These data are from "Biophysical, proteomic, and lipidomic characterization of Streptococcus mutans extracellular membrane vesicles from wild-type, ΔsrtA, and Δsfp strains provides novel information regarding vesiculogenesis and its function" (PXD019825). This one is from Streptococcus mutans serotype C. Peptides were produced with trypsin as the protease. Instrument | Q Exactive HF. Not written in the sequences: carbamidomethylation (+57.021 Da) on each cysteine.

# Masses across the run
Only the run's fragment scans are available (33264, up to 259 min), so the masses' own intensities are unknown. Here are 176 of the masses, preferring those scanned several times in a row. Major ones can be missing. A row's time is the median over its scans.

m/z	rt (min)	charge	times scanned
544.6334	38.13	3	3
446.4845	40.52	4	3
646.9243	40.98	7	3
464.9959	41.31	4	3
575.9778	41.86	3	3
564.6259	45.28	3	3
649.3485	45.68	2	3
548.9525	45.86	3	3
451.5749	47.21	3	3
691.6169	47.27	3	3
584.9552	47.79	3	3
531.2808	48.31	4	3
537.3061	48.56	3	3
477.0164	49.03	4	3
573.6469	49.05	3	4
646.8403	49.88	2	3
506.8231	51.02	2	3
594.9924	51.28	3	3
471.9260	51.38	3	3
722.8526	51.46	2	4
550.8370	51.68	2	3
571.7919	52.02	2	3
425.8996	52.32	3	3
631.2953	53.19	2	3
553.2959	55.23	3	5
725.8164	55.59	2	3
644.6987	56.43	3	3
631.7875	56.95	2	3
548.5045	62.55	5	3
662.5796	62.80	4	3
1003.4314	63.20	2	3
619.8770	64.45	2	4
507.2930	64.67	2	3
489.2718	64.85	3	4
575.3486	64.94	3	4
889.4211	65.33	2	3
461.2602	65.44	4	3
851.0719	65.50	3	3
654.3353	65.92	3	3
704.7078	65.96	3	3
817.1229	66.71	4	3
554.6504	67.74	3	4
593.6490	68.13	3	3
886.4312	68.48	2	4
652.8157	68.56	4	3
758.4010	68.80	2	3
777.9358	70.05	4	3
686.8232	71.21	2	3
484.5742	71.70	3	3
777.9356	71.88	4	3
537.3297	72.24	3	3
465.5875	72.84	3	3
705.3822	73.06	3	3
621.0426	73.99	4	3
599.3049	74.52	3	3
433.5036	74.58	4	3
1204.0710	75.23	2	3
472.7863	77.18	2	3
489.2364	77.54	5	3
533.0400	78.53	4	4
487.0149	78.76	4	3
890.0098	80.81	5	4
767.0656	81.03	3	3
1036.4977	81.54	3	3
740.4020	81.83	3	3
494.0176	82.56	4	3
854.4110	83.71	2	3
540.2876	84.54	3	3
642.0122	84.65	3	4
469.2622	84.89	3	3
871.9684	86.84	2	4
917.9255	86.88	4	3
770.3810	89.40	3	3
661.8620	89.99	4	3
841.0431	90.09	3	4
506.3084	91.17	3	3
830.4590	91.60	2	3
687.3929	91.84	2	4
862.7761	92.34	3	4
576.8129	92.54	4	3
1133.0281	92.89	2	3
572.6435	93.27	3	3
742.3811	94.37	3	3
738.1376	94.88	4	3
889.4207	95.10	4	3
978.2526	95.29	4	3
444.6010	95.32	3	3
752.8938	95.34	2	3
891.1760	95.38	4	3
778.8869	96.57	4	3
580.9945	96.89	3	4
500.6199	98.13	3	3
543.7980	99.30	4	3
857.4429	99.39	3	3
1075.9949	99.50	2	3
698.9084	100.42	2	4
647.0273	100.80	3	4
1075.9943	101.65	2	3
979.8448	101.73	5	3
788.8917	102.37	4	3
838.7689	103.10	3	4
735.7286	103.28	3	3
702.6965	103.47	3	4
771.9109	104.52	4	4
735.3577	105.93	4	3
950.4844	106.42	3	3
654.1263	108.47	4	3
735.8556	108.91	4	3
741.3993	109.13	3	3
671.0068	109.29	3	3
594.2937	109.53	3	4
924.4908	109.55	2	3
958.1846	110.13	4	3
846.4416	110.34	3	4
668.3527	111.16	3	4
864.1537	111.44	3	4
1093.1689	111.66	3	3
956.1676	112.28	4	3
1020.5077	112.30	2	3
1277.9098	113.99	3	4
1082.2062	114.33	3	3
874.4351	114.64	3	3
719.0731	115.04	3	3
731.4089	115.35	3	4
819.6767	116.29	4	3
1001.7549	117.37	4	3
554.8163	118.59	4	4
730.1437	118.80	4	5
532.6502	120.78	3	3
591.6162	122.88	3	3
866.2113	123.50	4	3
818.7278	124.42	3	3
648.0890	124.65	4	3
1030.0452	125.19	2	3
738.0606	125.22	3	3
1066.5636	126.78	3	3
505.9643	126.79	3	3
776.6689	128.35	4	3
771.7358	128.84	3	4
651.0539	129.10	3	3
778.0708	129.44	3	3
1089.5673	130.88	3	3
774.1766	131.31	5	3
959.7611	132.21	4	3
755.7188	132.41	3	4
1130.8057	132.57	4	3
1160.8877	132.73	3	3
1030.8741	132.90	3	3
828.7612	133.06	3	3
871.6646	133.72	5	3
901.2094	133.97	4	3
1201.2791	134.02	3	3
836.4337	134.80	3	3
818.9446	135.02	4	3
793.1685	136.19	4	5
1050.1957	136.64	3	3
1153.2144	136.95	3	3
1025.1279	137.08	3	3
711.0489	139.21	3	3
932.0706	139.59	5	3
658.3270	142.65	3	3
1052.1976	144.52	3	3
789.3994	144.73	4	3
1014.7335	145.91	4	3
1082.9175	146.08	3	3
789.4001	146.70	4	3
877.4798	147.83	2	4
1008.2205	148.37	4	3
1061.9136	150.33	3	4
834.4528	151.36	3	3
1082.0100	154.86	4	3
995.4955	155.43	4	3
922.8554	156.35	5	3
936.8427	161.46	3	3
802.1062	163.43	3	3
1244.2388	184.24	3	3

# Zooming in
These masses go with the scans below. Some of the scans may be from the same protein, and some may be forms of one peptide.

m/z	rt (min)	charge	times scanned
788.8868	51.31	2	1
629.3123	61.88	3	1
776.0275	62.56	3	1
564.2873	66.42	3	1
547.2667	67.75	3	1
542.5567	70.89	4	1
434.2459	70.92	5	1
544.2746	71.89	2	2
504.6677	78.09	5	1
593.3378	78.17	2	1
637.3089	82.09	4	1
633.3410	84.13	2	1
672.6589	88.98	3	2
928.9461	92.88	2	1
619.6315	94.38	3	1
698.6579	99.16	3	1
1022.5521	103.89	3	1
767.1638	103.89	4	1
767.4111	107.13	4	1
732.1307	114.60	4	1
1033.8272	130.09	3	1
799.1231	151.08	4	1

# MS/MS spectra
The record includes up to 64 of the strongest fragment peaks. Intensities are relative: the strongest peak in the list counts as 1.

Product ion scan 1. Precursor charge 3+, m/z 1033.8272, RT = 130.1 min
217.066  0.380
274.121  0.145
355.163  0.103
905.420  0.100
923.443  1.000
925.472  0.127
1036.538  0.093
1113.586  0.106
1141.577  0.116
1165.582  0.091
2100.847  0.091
First choice: M(+15.99)AALGEDGVLCLLSDSTNAEIPTFTNSEK [low, 60%] or another sequence or form [low, 40%]
Source protein: Ribonuclease J (rnj, A0AAX1K145), if the peptide is right
Interpreted peaks: 274.12 (internal-LC), 905.42 (y8-H2O), 923.44 (y8), 1036.54 (y9), 1165.58 (y10)

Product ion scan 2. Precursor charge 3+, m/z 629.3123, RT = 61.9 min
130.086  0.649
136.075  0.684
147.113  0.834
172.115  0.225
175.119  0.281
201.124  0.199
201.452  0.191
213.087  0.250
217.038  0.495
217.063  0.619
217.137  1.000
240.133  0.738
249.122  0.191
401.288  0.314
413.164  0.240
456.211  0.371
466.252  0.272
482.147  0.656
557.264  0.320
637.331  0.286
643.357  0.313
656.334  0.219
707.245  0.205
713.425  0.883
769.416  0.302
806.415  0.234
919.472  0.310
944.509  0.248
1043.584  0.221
First choice: unknown

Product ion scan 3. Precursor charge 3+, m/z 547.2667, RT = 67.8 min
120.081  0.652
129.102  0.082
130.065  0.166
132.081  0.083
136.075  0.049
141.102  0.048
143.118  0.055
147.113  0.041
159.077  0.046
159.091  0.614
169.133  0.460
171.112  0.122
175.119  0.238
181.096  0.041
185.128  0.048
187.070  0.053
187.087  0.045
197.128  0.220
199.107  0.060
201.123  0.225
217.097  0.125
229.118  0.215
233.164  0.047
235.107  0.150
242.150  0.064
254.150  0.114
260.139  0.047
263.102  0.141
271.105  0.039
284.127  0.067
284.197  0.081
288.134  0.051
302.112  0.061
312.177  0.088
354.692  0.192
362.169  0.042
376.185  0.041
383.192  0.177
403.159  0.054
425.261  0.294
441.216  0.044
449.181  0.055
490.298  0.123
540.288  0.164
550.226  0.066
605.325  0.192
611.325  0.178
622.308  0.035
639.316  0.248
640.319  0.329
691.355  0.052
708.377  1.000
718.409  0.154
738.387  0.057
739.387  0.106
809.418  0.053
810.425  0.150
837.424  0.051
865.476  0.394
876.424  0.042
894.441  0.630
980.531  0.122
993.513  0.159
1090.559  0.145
First choice: FDWTPVGEPADIHR [very high, 99%]
Source protein: Ribonuclease J (rnj, A0AAX1K145)
Interpreted peaks: 120.08 (imm. F), 159.08 (internal-GE-CO), 159.09 (imm. W), 169.13 (internal-PV-CO), 175.12 (y1), 181.10 (internal-TP-H2O), 187.07 (internal-GE), 197.13 (internal-PV), 199.11 (internal-TP), 201.12 (internal-DI-CO), 229.12 (internal-DI), 235.11 (a2), 254.15 (internal-PVG), 260.14 (internal-WT-CO), 263.10 (b2), 288.13 (internal-WT), 302.11 (internal-DW), 312.18 (y2), 354.69 (y6^2+), 383.19 (internal-PVGE), 403.16 (internal-DWT), 425.26 (y3), 449.18 (b3), 540.29 (y4), 550.23 (b4), 611.33 (y5), 691.36 (y6-NH3), 708.38 (y6), 837.42 (y7), 876.42 (y8-H2O), 894.44 (y8), 993.51 (y9), 1090.56 (y10)
Probably mixed in: LGLAVPTYMK/2 at m/z 546.81, with 147.11 (y1), 171.11 (b2), 284.20 (b3), 441.22 (y3), 639.32 (y5), 738.39 (y6), 809.42 (y7)

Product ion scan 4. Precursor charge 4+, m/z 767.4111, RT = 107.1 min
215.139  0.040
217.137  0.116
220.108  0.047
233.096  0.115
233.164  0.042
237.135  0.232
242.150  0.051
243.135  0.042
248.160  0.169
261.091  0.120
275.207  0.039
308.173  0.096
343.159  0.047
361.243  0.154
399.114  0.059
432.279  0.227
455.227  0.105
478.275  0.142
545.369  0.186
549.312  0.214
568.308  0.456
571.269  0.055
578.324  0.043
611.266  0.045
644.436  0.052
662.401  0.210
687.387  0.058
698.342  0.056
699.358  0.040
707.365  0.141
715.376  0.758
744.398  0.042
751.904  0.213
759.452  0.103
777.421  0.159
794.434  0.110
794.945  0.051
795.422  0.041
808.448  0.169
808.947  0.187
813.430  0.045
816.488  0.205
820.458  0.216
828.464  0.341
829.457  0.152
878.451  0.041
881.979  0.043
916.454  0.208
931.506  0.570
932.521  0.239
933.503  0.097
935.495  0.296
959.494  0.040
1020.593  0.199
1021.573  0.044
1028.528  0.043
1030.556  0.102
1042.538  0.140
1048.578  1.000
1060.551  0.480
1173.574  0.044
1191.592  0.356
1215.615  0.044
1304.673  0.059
First choice: VHAGLAIDTGIPKDNIFIMEN(+0.98)GDVLALTK [very high, 99%]
Source protein: Ribonuclease J (rnj, A0AAX1K145)
Interpreted peaks: 215.14 (internal-LT), 233.10 (internal-ME-CO), 237.14 (b2), 242.15 (internal-AGL), 248.16 (y2), 261.09 (internal-ME), 308.17 (b3), 343.16 (internal-DNI), 361.24 (y3), 432.28 (y4), 455.23 (internal-PKDN), 478.28 (b5), 545.37 (y5), 549.31 (b6), 568.31 (internal-PKDNI), 644.44 (y6), 662.40 (b7), 715.38 (internal-PKDNIF), 751.90 (b15^2+), 759.45 (y7), 777.42 (b8), 808.45 (b16^2+), 808.95 (b16^2+ isotope), 816.49 (y8), 881.98 (b17^2+), 931.51 (y9), 935.50 (b10), 1030.56 (b11-H2O), 1042.54 (y10-H2O), 1048.58 (b11), 1060.55 (y10), 1173.57 (y11-H2O), 1191.59 (y11), 1304.67 (y12)

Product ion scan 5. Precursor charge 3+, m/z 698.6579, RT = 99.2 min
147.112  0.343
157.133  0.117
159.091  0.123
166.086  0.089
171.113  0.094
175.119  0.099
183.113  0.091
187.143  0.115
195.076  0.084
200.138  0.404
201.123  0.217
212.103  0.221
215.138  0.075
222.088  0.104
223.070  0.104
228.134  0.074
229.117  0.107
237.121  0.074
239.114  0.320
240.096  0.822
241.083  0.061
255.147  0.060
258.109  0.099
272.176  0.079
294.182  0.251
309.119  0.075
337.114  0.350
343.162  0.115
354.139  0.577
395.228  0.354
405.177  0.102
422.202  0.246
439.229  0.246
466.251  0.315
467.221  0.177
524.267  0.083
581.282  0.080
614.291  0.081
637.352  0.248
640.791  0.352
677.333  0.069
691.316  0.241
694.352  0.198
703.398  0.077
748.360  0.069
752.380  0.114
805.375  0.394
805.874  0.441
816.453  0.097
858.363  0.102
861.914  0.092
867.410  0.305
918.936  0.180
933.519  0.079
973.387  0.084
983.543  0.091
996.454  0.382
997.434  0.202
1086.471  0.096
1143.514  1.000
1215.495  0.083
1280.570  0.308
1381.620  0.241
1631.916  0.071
First choice: EQNIDITHFEDDLETFK [very high, 99%]
Source protein: Serine/threonine-protein kinase MRCK beta (SMU_1158c, Q8DU01)
Interpreted peaks: 147.11 (y1), 187.14 (internal-IT-CO), 200.14 (internal-NI-CO), 201.12 (internal-ID-CO), 215.14 (internal-IT), 228.13 (internal-NI), 229.12 (internal-ID), 239.11 (internal-TH), 240.10 (b2-H2O), 241.08 (b2-NH3), 258.11 (b2), 294.18 (y2), 343.16 (internal-NID), 354.14 (b3-H2O), 395.23 (y3), 467.22 (b4-H2O), 524.27 (y4), 614.29 (b10^2+), 637.35 (y5), 640.79 (y10^2+), 691.32 (y11^2+), 752.38 (y6), 805.38 (y13^2+), 805.87 (y13^2+ isotope), 861.91 (y14^2+), 867.41 (y7), 918.94 (y15^2+), 996.45 (y8), 1143.51 (y9), 1280.57 (y10), 1381.62 (y11)

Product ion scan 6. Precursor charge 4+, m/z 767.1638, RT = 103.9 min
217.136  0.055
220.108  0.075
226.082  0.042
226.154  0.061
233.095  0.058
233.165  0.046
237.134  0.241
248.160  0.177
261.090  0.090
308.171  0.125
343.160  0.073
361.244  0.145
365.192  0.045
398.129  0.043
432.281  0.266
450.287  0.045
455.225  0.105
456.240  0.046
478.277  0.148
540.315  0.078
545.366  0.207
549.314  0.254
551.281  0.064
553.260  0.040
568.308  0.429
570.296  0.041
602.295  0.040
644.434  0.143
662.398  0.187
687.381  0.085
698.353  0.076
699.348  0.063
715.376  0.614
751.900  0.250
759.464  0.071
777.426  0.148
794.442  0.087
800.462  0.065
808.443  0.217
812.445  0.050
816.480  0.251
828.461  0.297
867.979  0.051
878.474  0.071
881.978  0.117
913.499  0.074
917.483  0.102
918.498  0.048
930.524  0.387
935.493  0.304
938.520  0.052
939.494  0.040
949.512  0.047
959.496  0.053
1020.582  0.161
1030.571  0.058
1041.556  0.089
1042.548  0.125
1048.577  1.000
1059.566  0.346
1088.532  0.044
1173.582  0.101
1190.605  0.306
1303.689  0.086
Relative to scan 4, the neutral mass is about 0.99 Da lighter. Recurring here: scan 4's b17^2+, y2, y3, y4, y5, y6, y7 and y8. Shifted by that mass: that scan's y9 to 930.52, y10 to 1059.57, y11 to 1190.61, y12 to 1303.69.
First choice: VHAGLAIDTGIPKDNIFIMENGDVLALTK [very high, 99%]
Source protein: Ribonuclease J (rnj, A0AAX1K145)
Interpreted peaks: 226.15 (internal-PK), 233.10 (internal-ME-CO), 237.13 (b2), 248.16 (y2), 261.09 (internal-ME), 308.17 (b3), 343.16 (internal-DNI), 361.24 (y3), 365.19 (b4), 432.28 (y4), 455.23 (internal-PKDN), 478.28 (b5), 545.37 (y5), 549.31 (b6), 568.31 (internal-PKDNI), 644.43 (y6), 662.40 (b7), 715.38 (internal-PKDNIF), 751.90 (b15^2+), 759.46 (y7), 777.43 (b8), 808.44 (b16^2+), 816.48 (y8), 878.47 (b9), 881.98 (b17^2+), 913.50 (y9-NH3), 917.48 (b10-H2O), 930.52 (y9), 935.49 (b10), 938.52 (b18^2+), 1020.58 (a11), 1030.57 (b11-H2O), 1041.56 (y10-H2O), 1042.55 (y10-NH3), 1048.58 (b11), 1059.57 (y10), 1173.58 (y11-NH3), 1190.61 (y11), 1303.69 (y12)

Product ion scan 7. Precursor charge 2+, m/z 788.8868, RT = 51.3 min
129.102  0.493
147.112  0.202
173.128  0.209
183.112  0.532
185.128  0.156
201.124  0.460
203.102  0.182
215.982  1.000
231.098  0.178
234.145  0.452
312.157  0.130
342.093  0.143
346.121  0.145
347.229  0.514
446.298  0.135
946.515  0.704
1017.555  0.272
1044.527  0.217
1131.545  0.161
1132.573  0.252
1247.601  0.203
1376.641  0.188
First choice: VTEDDAGSNLEVLSK [very high, 99%]
Source protein: Surfactin synthetase (bacA2, Q8DTJ7)
Interpreted peaks: 129.10 (y1-H2O), 147.11 (y1), 173.13 (a2), 183.11 (b2-H2O), 201.12 (b2), 203.10 (internal-TE-CO), 231.10 (internal-TE), 234.15 (y2), 312.16 (b3-H2O), 346.12 (internal-TED), 347.23 (y3), 446.30 (y4), 946.52 (y9), 1017.56 (y10), 1132.57 (y11), 1247.60 (y12), 1376.64 (y13)

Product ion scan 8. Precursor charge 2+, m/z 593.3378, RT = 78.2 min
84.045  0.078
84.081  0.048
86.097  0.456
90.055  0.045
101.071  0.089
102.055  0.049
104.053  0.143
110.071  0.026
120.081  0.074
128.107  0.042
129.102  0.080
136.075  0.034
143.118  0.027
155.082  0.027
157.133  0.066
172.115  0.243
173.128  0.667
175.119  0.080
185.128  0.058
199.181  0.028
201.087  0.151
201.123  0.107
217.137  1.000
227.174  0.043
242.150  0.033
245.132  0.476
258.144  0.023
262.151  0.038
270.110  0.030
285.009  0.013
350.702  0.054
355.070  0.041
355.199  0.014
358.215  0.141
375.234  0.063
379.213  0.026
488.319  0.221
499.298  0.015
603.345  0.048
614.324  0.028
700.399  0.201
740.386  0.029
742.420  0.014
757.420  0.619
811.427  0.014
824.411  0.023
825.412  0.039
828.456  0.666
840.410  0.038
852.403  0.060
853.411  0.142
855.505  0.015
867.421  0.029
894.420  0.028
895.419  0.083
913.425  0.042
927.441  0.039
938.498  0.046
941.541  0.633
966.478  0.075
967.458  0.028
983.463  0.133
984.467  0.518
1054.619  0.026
First choice: MILAGPDILSR [very high, 99%]
Source protein: Ribonuclease J (rnj, A0AAX1K145)
Interpreted peaks: 86.10 (imm. L/I), 104.05 (imm. M), 155.08 (internal-GP), 157.13 (internal-LA-CO), 173.13 (internal-LS-CO), 175.12 (y1), 185.13 (internal-LA), 199.18 (internal-IL-CO), 201.12 (internal-LS), 217.14 (a2), 227.17 (internal-IL), 242.15 (internal-LAG), 245.13 (b2), 262.15 (y2), 270.11 (internal-GPD), 350.70 (y6^2+), 358.22 (b3), 375.23 (y3), 379.21 (y7^2+), 488.32 (y4), 603.35 (y5), 700.40 (y6), 740.39 (y7-NH3), 757.42 (y7), 828.46 (y8), 941.54 (y9), 1054.62 (y10)

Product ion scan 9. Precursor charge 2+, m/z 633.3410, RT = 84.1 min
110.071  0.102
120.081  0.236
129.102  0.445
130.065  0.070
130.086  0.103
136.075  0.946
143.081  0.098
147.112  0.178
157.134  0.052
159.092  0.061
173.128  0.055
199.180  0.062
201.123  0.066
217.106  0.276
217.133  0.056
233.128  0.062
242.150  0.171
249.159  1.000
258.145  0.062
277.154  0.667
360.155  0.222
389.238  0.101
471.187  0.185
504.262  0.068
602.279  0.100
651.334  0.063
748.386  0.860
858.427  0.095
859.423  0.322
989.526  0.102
First choice: YLIQPFDLEK [very high, 99%]
Source protein: Surfactin synthetase (bacA2, Q8DTJ7)
Interpreted peaks: 120.08 (imm. F), 129.10 (y1-H2O), 130.09 (y1-NH3), 136.08 (imm. Y), 147.11 (y1), 242.15 (internal-IQ), 249.16 (a2), 258.15 (y2-H2O), 277.15 (b2), 360.16 (internal-PFD), 389.24 (y3), 504.26 (y4), 602.28 (internal-PFDLE), 651.33 (y5), 748.39 (y6), 858.43 (y7-H2O), 859.42 (b7-H2O), 989.53 (y8)

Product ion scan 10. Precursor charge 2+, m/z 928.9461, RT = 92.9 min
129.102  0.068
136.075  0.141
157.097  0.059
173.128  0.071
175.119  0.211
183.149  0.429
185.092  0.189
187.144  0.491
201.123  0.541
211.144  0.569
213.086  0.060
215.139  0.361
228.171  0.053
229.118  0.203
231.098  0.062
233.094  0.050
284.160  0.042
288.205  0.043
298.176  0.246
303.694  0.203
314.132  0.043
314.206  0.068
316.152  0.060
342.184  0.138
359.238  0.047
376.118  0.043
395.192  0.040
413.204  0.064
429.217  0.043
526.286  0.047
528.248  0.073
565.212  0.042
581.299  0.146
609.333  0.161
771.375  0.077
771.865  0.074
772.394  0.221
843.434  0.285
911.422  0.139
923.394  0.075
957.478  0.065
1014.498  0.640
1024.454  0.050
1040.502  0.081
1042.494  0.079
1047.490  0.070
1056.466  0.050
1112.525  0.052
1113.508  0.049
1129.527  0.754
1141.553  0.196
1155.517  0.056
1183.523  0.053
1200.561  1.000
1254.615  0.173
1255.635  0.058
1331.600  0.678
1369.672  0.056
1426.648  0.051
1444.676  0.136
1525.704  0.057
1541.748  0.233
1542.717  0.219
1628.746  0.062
First choice: DISPLMAN(+0.98)GNAYSYAIR [very high, 99%]
Source protein: Adenine phosphoribosyltransferase (apt, Q8DT95)
Interpreted peaks: 136.08 (imm. Y), 157.10 (internal-SP-CO), 175.12 (y1), 183.15 (internal-PL-CO), 185.09 (internal-SP), 201.12 (a2), 211.14 (internal-PL), 229.12 (b2), 288.21 (y2), 298.18 (internal-ISP), 316.15 (b3), 342.18 (internal-PLM), 359.24 (y3), 395.19 (b4-H2O), 413.20 (b4), 429.22 (internal-SPLM), 526.29 (b5), 528.25 (internal-PLMAN(+0.98)), 609.33 (y5), 771.38 (y14^2+), 772.39 (y6), 843.43 (y7), 957.48 (y8), 1014.50 (y9), 1129.53 (y10), 1183.52 (y11-NH3), 1200.56 (y11), 1331.60 (y12), 1444.68 (y13), 1541.75 (y14)

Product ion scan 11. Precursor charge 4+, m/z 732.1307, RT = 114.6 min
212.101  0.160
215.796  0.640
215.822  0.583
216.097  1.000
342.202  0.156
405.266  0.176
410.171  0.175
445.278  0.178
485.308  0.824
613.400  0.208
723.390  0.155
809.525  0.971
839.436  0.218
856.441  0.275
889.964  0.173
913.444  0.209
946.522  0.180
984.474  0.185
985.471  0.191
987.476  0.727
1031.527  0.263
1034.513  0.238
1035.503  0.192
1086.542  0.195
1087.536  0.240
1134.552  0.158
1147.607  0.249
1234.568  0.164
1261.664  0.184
First choice: TNFFDIKPEDFELLDYEPVKPQLK [low, 60%] or another sequence or form [low, 40%]
Source protein: Thymidylate synthase (thyA, Q8DUI4), if the peptide is right
Interpreted peaks: 216.10 (b2), 342.20 (internal-LLD), 405.27 (y7^2+), 410.17 (internal-FFD), 485.31 (y4), 613.40 (y5), 809.53 (y7), 985.47 (b16-H2O^2+)

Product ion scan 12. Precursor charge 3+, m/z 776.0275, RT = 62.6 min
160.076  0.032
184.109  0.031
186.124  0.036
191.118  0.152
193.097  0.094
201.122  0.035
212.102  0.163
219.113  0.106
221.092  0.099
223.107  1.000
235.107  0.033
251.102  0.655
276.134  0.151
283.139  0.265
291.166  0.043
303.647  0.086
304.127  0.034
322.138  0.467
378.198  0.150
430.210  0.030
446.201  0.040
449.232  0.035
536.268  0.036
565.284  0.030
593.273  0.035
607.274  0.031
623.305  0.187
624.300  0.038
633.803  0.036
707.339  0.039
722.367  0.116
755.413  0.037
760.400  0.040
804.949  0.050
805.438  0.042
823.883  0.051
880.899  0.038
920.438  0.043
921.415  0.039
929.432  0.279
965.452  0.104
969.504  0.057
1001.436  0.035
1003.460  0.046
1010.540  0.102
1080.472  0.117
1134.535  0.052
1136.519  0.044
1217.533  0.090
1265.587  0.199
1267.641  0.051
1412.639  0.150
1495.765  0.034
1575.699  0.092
First choice: SYAFPNAYFGKDNEVSSASGSK [very high, 99%]
Source protein: Serine/threonine-protein kinase MRCK beta (SMU_1158c, Q8DU01)
Interpreted peaks: 184.11 (internal-PN-CO), 186.12 (internal-GK), 191.12 (internal-AF-CO), 212.10 (internal-PN), 219.11 (internal-AF), 223.11 (a2), 235.11 (internal-YA), 251.10 (b2), 283.14 (internal-PNA), 291.17 (y3), 304.13 (b3-H2O), 322.14 (b3), 378.20 (y4), 430.21 (internal-AFPN), 446.20 (internal-PNAY), 449.23 (y5), 536.27 (y6), 593.27 (internal-PNAYF), 623.31 (y7), 624.30 (y13-H2O^2+), 722.37 (y8), 823.88 (y16^2+), 880.90 (y17^2+), 920.44 (y18-H2O^2+), 929.43 (y18^2+), 965.45 (y10), 1080.47 (y11), 1265.59 (y13), 1412.64 (y14), 1575.70 (y15)

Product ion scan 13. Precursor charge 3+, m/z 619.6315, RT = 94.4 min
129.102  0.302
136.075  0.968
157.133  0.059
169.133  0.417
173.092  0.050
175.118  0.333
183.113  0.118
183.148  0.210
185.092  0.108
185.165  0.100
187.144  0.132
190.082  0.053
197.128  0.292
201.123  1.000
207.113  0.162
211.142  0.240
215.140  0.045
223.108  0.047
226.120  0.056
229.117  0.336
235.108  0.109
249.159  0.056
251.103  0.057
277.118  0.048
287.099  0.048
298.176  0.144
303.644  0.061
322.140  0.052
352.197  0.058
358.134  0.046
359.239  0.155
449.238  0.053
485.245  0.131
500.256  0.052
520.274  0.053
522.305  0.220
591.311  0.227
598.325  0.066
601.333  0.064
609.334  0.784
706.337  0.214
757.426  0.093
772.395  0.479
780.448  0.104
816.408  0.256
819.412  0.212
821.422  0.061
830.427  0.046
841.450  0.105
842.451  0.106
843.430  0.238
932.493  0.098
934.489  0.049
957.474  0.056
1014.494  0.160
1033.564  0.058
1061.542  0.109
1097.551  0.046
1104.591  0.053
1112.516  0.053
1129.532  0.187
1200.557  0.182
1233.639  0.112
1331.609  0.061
The same neutral mass as scan 10, at another charge. Recurring here: scan 10's y5, y6, y7, y8, y9, y10, y11 and y12.
First choice: DISPLMAN(+0.98)GNAYSYAIR [very high, 98%]
Source protein: Adenine phosphoribosyltransferase (apt, Q8DT95)
Interpreted peaks: 136.08 (imm. Y), 175.12 (y1), 183.15 (internal-PL-CO), 185.09 (internal-SP), 201.12 (a2), 207.11 (internal-AY-CO), 211.14 (internal-PL), 223.11 (internal-YS-CO), 229.12 (b2), 235.11 (internal-AY), 251.10 (internal-YS), 287.10 (internal-N(+0.98)GN), 298.18 (internal-ISP), 322.14 (internal-AYS), 358.13 (internal-AN(+0.98)GN), 359.24 (y3), 522.31 (y4), 609.33 (y5), 772.40 (y6), 843.43 (y7), 957.47 (y8), 1014.49 (y9), 1129.53 (y10), 1200.56 (y11), 1331.61 (y12)

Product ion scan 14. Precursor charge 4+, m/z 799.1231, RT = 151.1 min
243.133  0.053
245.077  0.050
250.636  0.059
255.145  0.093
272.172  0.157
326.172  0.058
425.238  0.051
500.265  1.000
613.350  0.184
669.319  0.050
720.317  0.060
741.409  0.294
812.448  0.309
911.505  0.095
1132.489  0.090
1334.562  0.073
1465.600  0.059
First choice: EITVDEMPDYYHIVEDMAMVAQIPMPR [high, 90%]
Source protein: Protease HtpX homolog (htpX, Q93D93)
Interpreted peaks: 243.13 (b2), 245.08 (internal-DE), 250.64 (y4^2+), 255.15 (y2-NH3), 272.17 (y2), 326.17 (b3-H2O), 425.24 (b4-H2O), 500.27 (y4), 613.35 (y5), 741.41 (y6), 812.45 (y7), 911.51 (y8)

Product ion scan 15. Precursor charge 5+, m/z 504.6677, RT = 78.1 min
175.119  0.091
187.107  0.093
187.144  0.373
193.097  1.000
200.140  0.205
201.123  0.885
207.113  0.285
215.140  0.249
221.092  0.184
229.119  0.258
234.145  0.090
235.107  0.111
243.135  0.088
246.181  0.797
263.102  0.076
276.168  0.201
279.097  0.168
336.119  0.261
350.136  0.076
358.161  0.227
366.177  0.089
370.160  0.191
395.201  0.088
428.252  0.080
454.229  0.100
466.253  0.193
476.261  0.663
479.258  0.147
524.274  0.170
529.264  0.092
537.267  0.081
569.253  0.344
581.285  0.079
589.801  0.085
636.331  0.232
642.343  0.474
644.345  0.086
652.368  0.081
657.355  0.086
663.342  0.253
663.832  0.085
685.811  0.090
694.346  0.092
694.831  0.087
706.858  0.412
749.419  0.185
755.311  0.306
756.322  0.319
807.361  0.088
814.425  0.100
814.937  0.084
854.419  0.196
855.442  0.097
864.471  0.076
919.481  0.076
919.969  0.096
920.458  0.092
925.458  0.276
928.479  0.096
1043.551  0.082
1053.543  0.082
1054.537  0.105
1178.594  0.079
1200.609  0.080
First choice: no reliable match

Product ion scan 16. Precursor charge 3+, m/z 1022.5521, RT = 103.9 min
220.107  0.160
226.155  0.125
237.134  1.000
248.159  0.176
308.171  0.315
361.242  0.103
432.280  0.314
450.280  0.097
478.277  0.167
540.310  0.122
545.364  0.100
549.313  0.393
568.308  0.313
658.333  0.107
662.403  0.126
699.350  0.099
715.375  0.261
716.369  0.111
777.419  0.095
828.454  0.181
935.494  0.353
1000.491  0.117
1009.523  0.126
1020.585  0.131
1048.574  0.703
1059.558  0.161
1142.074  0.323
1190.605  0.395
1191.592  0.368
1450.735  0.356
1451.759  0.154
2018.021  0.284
Same neutral mass as scan 6, in a different charge state and at about the same time. Shared peaks include scan 6's b10, b11, y2, y3, y4, y5, y10 and y11.
First choice: VHAGLAIDTGIPKDNIFIMENGDVLALTK [very high, 99%]
Source protein: Ribonuclease J (rnj, A0AAX1K145)
Interpreted peaks: 226.16 (internal-PK), 237.13 (b2), 248.16 (y2), 308.17 (b3), 361.24 (y3), 432.28 (y4), 450.28 (a5), 478.28 (b5), 545.36 (y5), 549.31 (b6), 568.31 (internal-PKDNI), 662.40 (b7), 715.38 (internal-PKDNIF), 777.42 (b8), 935.49 (b10), 1009.52 (y18^2+), 1020.59 (a11), 1048.57 (b11), 1059.56 (y10), 1190.61 (y11), 1450.74 (y13), 1451.76 (b28-NH3^2+)

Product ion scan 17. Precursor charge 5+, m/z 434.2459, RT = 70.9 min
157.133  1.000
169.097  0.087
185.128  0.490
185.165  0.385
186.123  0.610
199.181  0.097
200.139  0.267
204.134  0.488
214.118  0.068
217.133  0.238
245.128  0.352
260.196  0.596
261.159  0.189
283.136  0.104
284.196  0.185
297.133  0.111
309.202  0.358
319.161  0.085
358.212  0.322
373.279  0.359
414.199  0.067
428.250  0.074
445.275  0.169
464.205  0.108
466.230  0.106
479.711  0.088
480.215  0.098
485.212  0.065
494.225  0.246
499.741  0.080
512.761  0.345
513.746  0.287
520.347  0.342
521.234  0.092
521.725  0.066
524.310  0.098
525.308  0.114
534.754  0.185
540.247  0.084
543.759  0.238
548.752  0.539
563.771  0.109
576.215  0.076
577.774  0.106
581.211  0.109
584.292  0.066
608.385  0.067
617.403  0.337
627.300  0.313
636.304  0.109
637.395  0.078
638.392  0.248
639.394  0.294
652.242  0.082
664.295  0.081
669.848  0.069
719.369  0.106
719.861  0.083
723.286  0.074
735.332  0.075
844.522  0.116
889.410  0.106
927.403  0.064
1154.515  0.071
First choice: ALVITHGHEDHIGGIPFLLK [high, 90%]
Source protein: Ribonuclease J (rnj, A0AAX1K145)
Interpreted peaks: 157.13 (a2), 185.13 (b2), 260.20 (y2), 284.20 (b3), 309.20 (y5^2+), 358.21 (internal-IPF), 373.28 (y3), 520.35 (y4), 617.40 (y5), 719.37 (b14^2+), 844.52 (y8)

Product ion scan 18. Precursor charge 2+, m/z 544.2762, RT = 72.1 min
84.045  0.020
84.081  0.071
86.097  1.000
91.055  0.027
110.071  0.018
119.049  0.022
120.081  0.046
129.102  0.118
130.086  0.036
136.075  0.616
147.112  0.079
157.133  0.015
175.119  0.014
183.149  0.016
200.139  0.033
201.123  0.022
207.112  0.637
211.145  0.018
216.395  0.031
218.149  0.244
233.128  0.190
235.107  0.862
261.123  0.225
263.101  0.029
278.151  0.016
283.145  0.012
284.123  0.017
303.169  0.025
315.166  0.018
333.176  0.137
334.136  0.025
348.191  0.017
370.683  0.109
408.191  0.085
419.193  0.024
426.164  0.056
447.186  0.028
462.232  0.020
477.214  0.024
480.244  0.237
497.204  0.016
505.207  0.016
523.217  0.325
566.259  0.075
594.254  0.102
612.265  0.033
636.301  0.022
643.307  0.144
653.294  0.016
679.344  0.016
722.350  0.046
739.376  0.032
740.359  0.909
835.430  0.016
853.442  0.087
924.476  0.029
First choice: TIYTFNNSK [moderate, 80%] or another sequence or form [very low, 20%]
Source protein: Surfactin synthetase (bacA2, Q8DTJ7), if the peptide is right
Interpreted peaks: 84.08 (imm. K-NH3), 86.10 (imm. L/I), 120.08 (imm. F), 129.10 (y1-H2O), 130.09 (y1-NH3), 136.08 (imm. Y), 147.11 (y1), 348.19 (y3), 462.23 (y4), 722.35 (b6-H2O), 740.36 (b6)

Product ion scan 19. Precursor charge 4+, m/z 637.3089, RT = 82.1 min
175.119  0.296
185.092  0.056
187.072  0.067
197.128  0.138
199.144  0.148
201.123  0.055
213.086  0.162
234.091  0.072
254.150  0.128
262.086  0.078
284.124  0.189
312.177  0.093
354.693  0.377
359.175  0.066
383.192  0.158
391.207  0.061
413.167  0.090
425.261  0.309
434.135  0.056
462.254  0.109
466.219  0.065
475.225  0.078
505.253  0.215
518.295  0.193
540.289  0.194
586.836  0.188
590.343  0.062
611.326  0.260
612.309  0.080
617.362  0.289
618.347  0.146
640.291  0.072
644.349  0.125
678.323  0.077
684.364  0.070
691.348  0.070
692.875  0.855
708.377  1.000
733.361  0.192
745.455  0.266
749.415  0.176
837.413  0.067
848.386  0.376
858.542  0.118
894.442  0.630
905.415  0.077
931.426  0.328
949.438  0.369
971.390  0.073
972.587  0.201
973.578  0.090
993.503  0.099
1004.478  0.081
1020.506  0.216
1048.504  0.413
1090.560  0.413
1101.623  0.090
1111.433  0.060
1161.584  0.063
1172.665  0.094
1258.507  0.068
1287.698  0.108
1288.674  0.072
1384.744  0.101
Against scan 3, this peptide measures about 906.43 Da heavier. Shared peaks include scan 3's y4, y5, y6, y6^2+, y7, y8, y9 and y10.
First choice: VVCTGDFKFDWTPVGEPADIHR [very high, 99%]
Source protein: Ribonuclease J (rnj, A0AAX1K145)
Interpreted peaks: 175.12 (y1), 199.14 (b2), 254.15 (internal-PVG), 284.12 (internal-GEP), 312.18 (y2), 354.69 (y6^2+), 359.18 (b3), 383.19 (internal-PVGE), 413.17 (internal-EPAD), 425.26 (y3), 434.14 (internal-CTGD), 540.29 (y4), 611.33 (y5), 691.35 (y6-NH3), 708.38 (y6), 837.41 (y7), 894.44 (y8), 993.50 (y9), 1090.56 (y10)
Probably mixed in: RYANLDDTVIPDAENLKVTLER/4 at m/z 637.09, with 391.21 (b3), 505.25 (b4), 518.30 (y4), 617.36 (y5), 733.36 (b6), 745.46 (y6), 848.39 (b7), 858.54 (y7), 949.44 (b8), 972.59 (y8), 1048.50 (b9), 1101.62 (y9), 1161.58 (b10), 1172.67 (y10), 1287.70 (y11), 1384.74 (y12)

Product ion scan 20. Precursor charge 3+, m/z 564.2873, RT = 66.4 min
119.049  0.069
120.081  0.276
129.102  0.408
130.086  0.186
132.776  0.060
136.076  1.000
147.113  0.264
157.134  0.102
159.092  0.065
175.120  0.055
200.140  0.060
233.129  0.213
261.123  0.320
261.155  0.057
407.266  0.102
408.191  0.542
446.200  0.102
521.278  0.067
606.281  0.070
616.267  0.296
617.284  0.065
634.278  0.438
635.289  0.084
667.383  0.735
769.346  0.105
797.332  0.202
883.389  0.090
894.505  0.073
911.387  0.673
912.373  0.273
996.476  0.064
First choice: SRSDTSYNIPYFIK [very high, 99%]
Source protein: Surfactin synthetase (bacA2, Q8DTJ7)
Interpreted peaks: 120.08 (imm. F), 129.10 (y1-H2O), 130.09 (y1-NH3), 136.08 (imm. Y), 147.11 (y1), 233.13 (internal-PY-CO), 261.12 (internal-PY), 407.27 (y3), 408.19 (internal-PYF), 446.20 (b4), 521.28 (internal-IPYF), 606.28 (a6), 616.27 (b6-H2O), 634.28 (b6), 667.38 (y5), 769.35 (a7), 797.33 (b7), 883.39 (a8), 894.51 (y7), 911.39 (b8)

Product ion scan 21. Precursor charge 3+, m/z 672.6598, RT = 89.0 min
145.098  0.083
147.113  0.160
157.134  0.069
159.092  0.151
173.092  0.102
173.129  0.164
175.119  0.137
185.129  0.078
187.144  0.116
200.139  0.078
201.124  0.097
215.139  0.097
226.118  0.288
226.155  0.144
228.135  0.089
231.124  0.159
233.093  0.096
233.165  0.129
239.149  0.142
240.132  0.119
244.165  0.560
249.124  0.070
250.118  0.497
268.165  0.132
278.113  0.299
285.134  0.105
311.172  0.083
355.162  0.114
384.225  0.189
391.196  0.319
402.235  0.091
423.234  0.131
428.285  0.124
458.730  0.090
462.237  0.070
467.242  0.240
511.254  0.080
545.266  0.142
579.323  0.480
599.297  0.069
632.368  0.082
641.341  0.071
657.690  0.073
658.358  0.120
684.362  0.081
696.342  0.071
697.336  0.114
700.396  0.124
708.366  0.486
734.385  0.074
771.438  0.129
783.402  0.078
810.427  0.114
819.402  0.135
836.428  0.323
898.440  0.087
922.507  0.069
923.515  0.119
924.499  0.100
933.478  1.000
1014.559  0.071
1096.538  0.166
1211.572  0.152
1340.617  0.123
First choice: NYIATIEDYPQEGVTFR [very high, 99%]
Source protein: Adenine phosphoribosyltransferase (apt, Q8DT95)
Interpreted peaks: 145.10 (internal-AT-CO), 157.13 (internal-IA-CO), 173.09 (internal-AT), 173.13 (internal-VT-CO), 175.12 (y1), 185.13 (internal-IA), 187.14 (internal-TI-CO), 201.12 (internal-VT), 215.14 (internal-TI), 226.12 (internal-PQ), 249.12 (internal-TF), 250.12 (a2), 278.11 (b2), 355.16 (internal-PQE), 391.20 (b3), 423.23 (y3), 458.73 (y8-NH3^2+), 462.24 (b4), 467.24 (y8^2+), 511.25 (internal-PQEGV), 545.27 (b5-H2O), 579.32 (y5), 658.36 (b6-H2O), 708.37 (y6), 819.40 (y7-NH3), 836.43 (y7), 933.48 (y8), 1096.54 (y9), 1211.57 (y10), 1340.62 (y11)

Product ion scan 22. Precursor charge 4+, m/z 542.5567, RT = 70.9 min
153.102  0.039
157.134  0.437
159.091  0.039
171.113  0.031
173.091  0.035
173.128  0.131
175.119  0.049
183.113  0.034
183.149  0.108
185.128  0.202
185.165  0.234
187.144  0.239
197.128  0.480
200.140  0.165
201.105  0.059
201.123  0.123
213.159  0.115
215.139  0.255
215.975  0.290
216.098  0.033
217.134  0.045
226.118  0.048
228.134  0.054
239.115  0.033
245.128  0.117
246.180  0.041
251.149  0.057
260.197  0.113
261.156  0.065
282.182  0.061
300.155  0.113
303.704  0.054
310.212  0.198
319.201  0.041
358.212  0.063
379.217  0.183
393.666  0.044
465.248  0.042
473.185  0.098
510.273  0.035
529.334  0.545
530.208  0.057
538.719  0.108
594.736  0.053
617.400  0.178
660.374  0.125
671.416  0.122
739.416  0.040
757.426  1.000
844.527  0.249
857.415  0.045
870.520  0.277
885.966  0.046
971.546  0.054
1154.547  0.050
Same neutral mass as scan 17, at another charge and at about the same time. Shared peaks include scan 17's b2, y2, y5 and y8.
First choice: ALVITHGHEDHIGGIPFLLK [high, 90%]
Source protein: Ribonuclease J (rnj, A0AAX1K145)
Interpreted peaks: 157.13 (a2), 185.13 (b2), 187.14 (y3^2+), 260.20 (y2), 617.40 (y5), 844.53 (y8), 885.97 (y16^2+)

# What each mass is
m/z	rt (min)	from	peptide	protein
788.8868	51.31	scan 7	VTEDDAGSNLEVLSK	bacA2
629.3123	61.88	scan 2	unlabelled	-
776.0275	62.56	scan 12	SYAFPNAYFGKDNEVSSASGSK	Serine/threonine-protein kinase MRCK beta (Q8DU01)
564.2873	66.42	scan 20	SRSDTSYNIPYFIK	bacA2
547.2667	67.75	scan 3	FDWTPVGEPADIHR	rnj
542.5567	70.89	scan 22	ALVITHGHEDHIGGIPFLLK	rnj
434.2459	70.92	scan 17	ALVITHGHEDHIGGIPFLLK	rnj
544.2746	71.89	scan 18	TIYTFNNSK (uncertain)	bacA2, if the peptide is right
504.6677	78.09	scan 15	unlabelled	-
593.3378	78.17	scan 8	MILAGPDILSR	rnj
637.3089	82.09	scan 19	VVCTGDFKFDWTPVGEPADIHR	rnj
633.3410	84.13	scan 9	YLIQPFDLEK	bacA2
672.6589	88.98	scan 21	NYIATIEDYPQEGVTFR	apt
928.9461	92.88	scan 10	DISPLMAN(+0.98)GNAYSYAIR	apt
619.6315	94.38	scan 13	DISPLMAN(+0.98)GNAYSYAIR	apt
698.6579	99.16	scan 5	EQNIDITHFEDDLETFK	Serine/threonine-protein kinase MRCK beta (Q8DU01)
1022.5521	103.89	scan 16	VHAGLAIDTGIPKDNIFIMENGDVLALTK	rnj
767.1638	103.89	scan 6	VHAGLAIDTGIPKDNIFIMENGDVLALTK	rnj
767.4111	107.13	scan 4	VHAGLAIDTGIPKDNIFIMEN(+0.98)GDVLALTK	rnj
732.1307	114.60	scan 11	TNFFDIKPEDFELLDYEPVKPQLK (uncertain)	thyA, if the peptide is right
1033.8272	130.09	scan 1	M(+15.99)AALGEDGVLCLLSDSTNAEIPTFTNSEK (uncertain)	rnj, if the peptide is right
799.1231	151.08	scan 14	EITVDEMPDYYHIVEDMAMVAQIPMPR	htpX

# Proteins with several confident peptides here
- Scans 3, 4, 6, 8, 16, 17, 19 and 22: 5 peptides of Ribonuclease J (rnj, A0AAX1K145). These scans cover residues 71-90, 161-182, 400-428 and 481-491 of its 560 residues. Scan 1 may belong here too.
- Scans 5 and 12: 2 peptides of Serine/threonine-protein kinase MRCK beta (SMU_1158c, Q8DU01). These scans cover residues 192-213 and 328-344 of its 418 residues.
- Scans 7, 9 and 20: 3 peptides of Surfactin synthetase (bacA2, Q8DTJ7). These scans cover residues 591-605, 624-637 and 702-711 of its 1628 residues. Scan 18 may belong here too.
- Scans 10, 13 and 21: 2 peptides of Adenine phosphoribosyltransferase (apt, Q8DT95). These scans cover residues 5-38 of its 172 residues.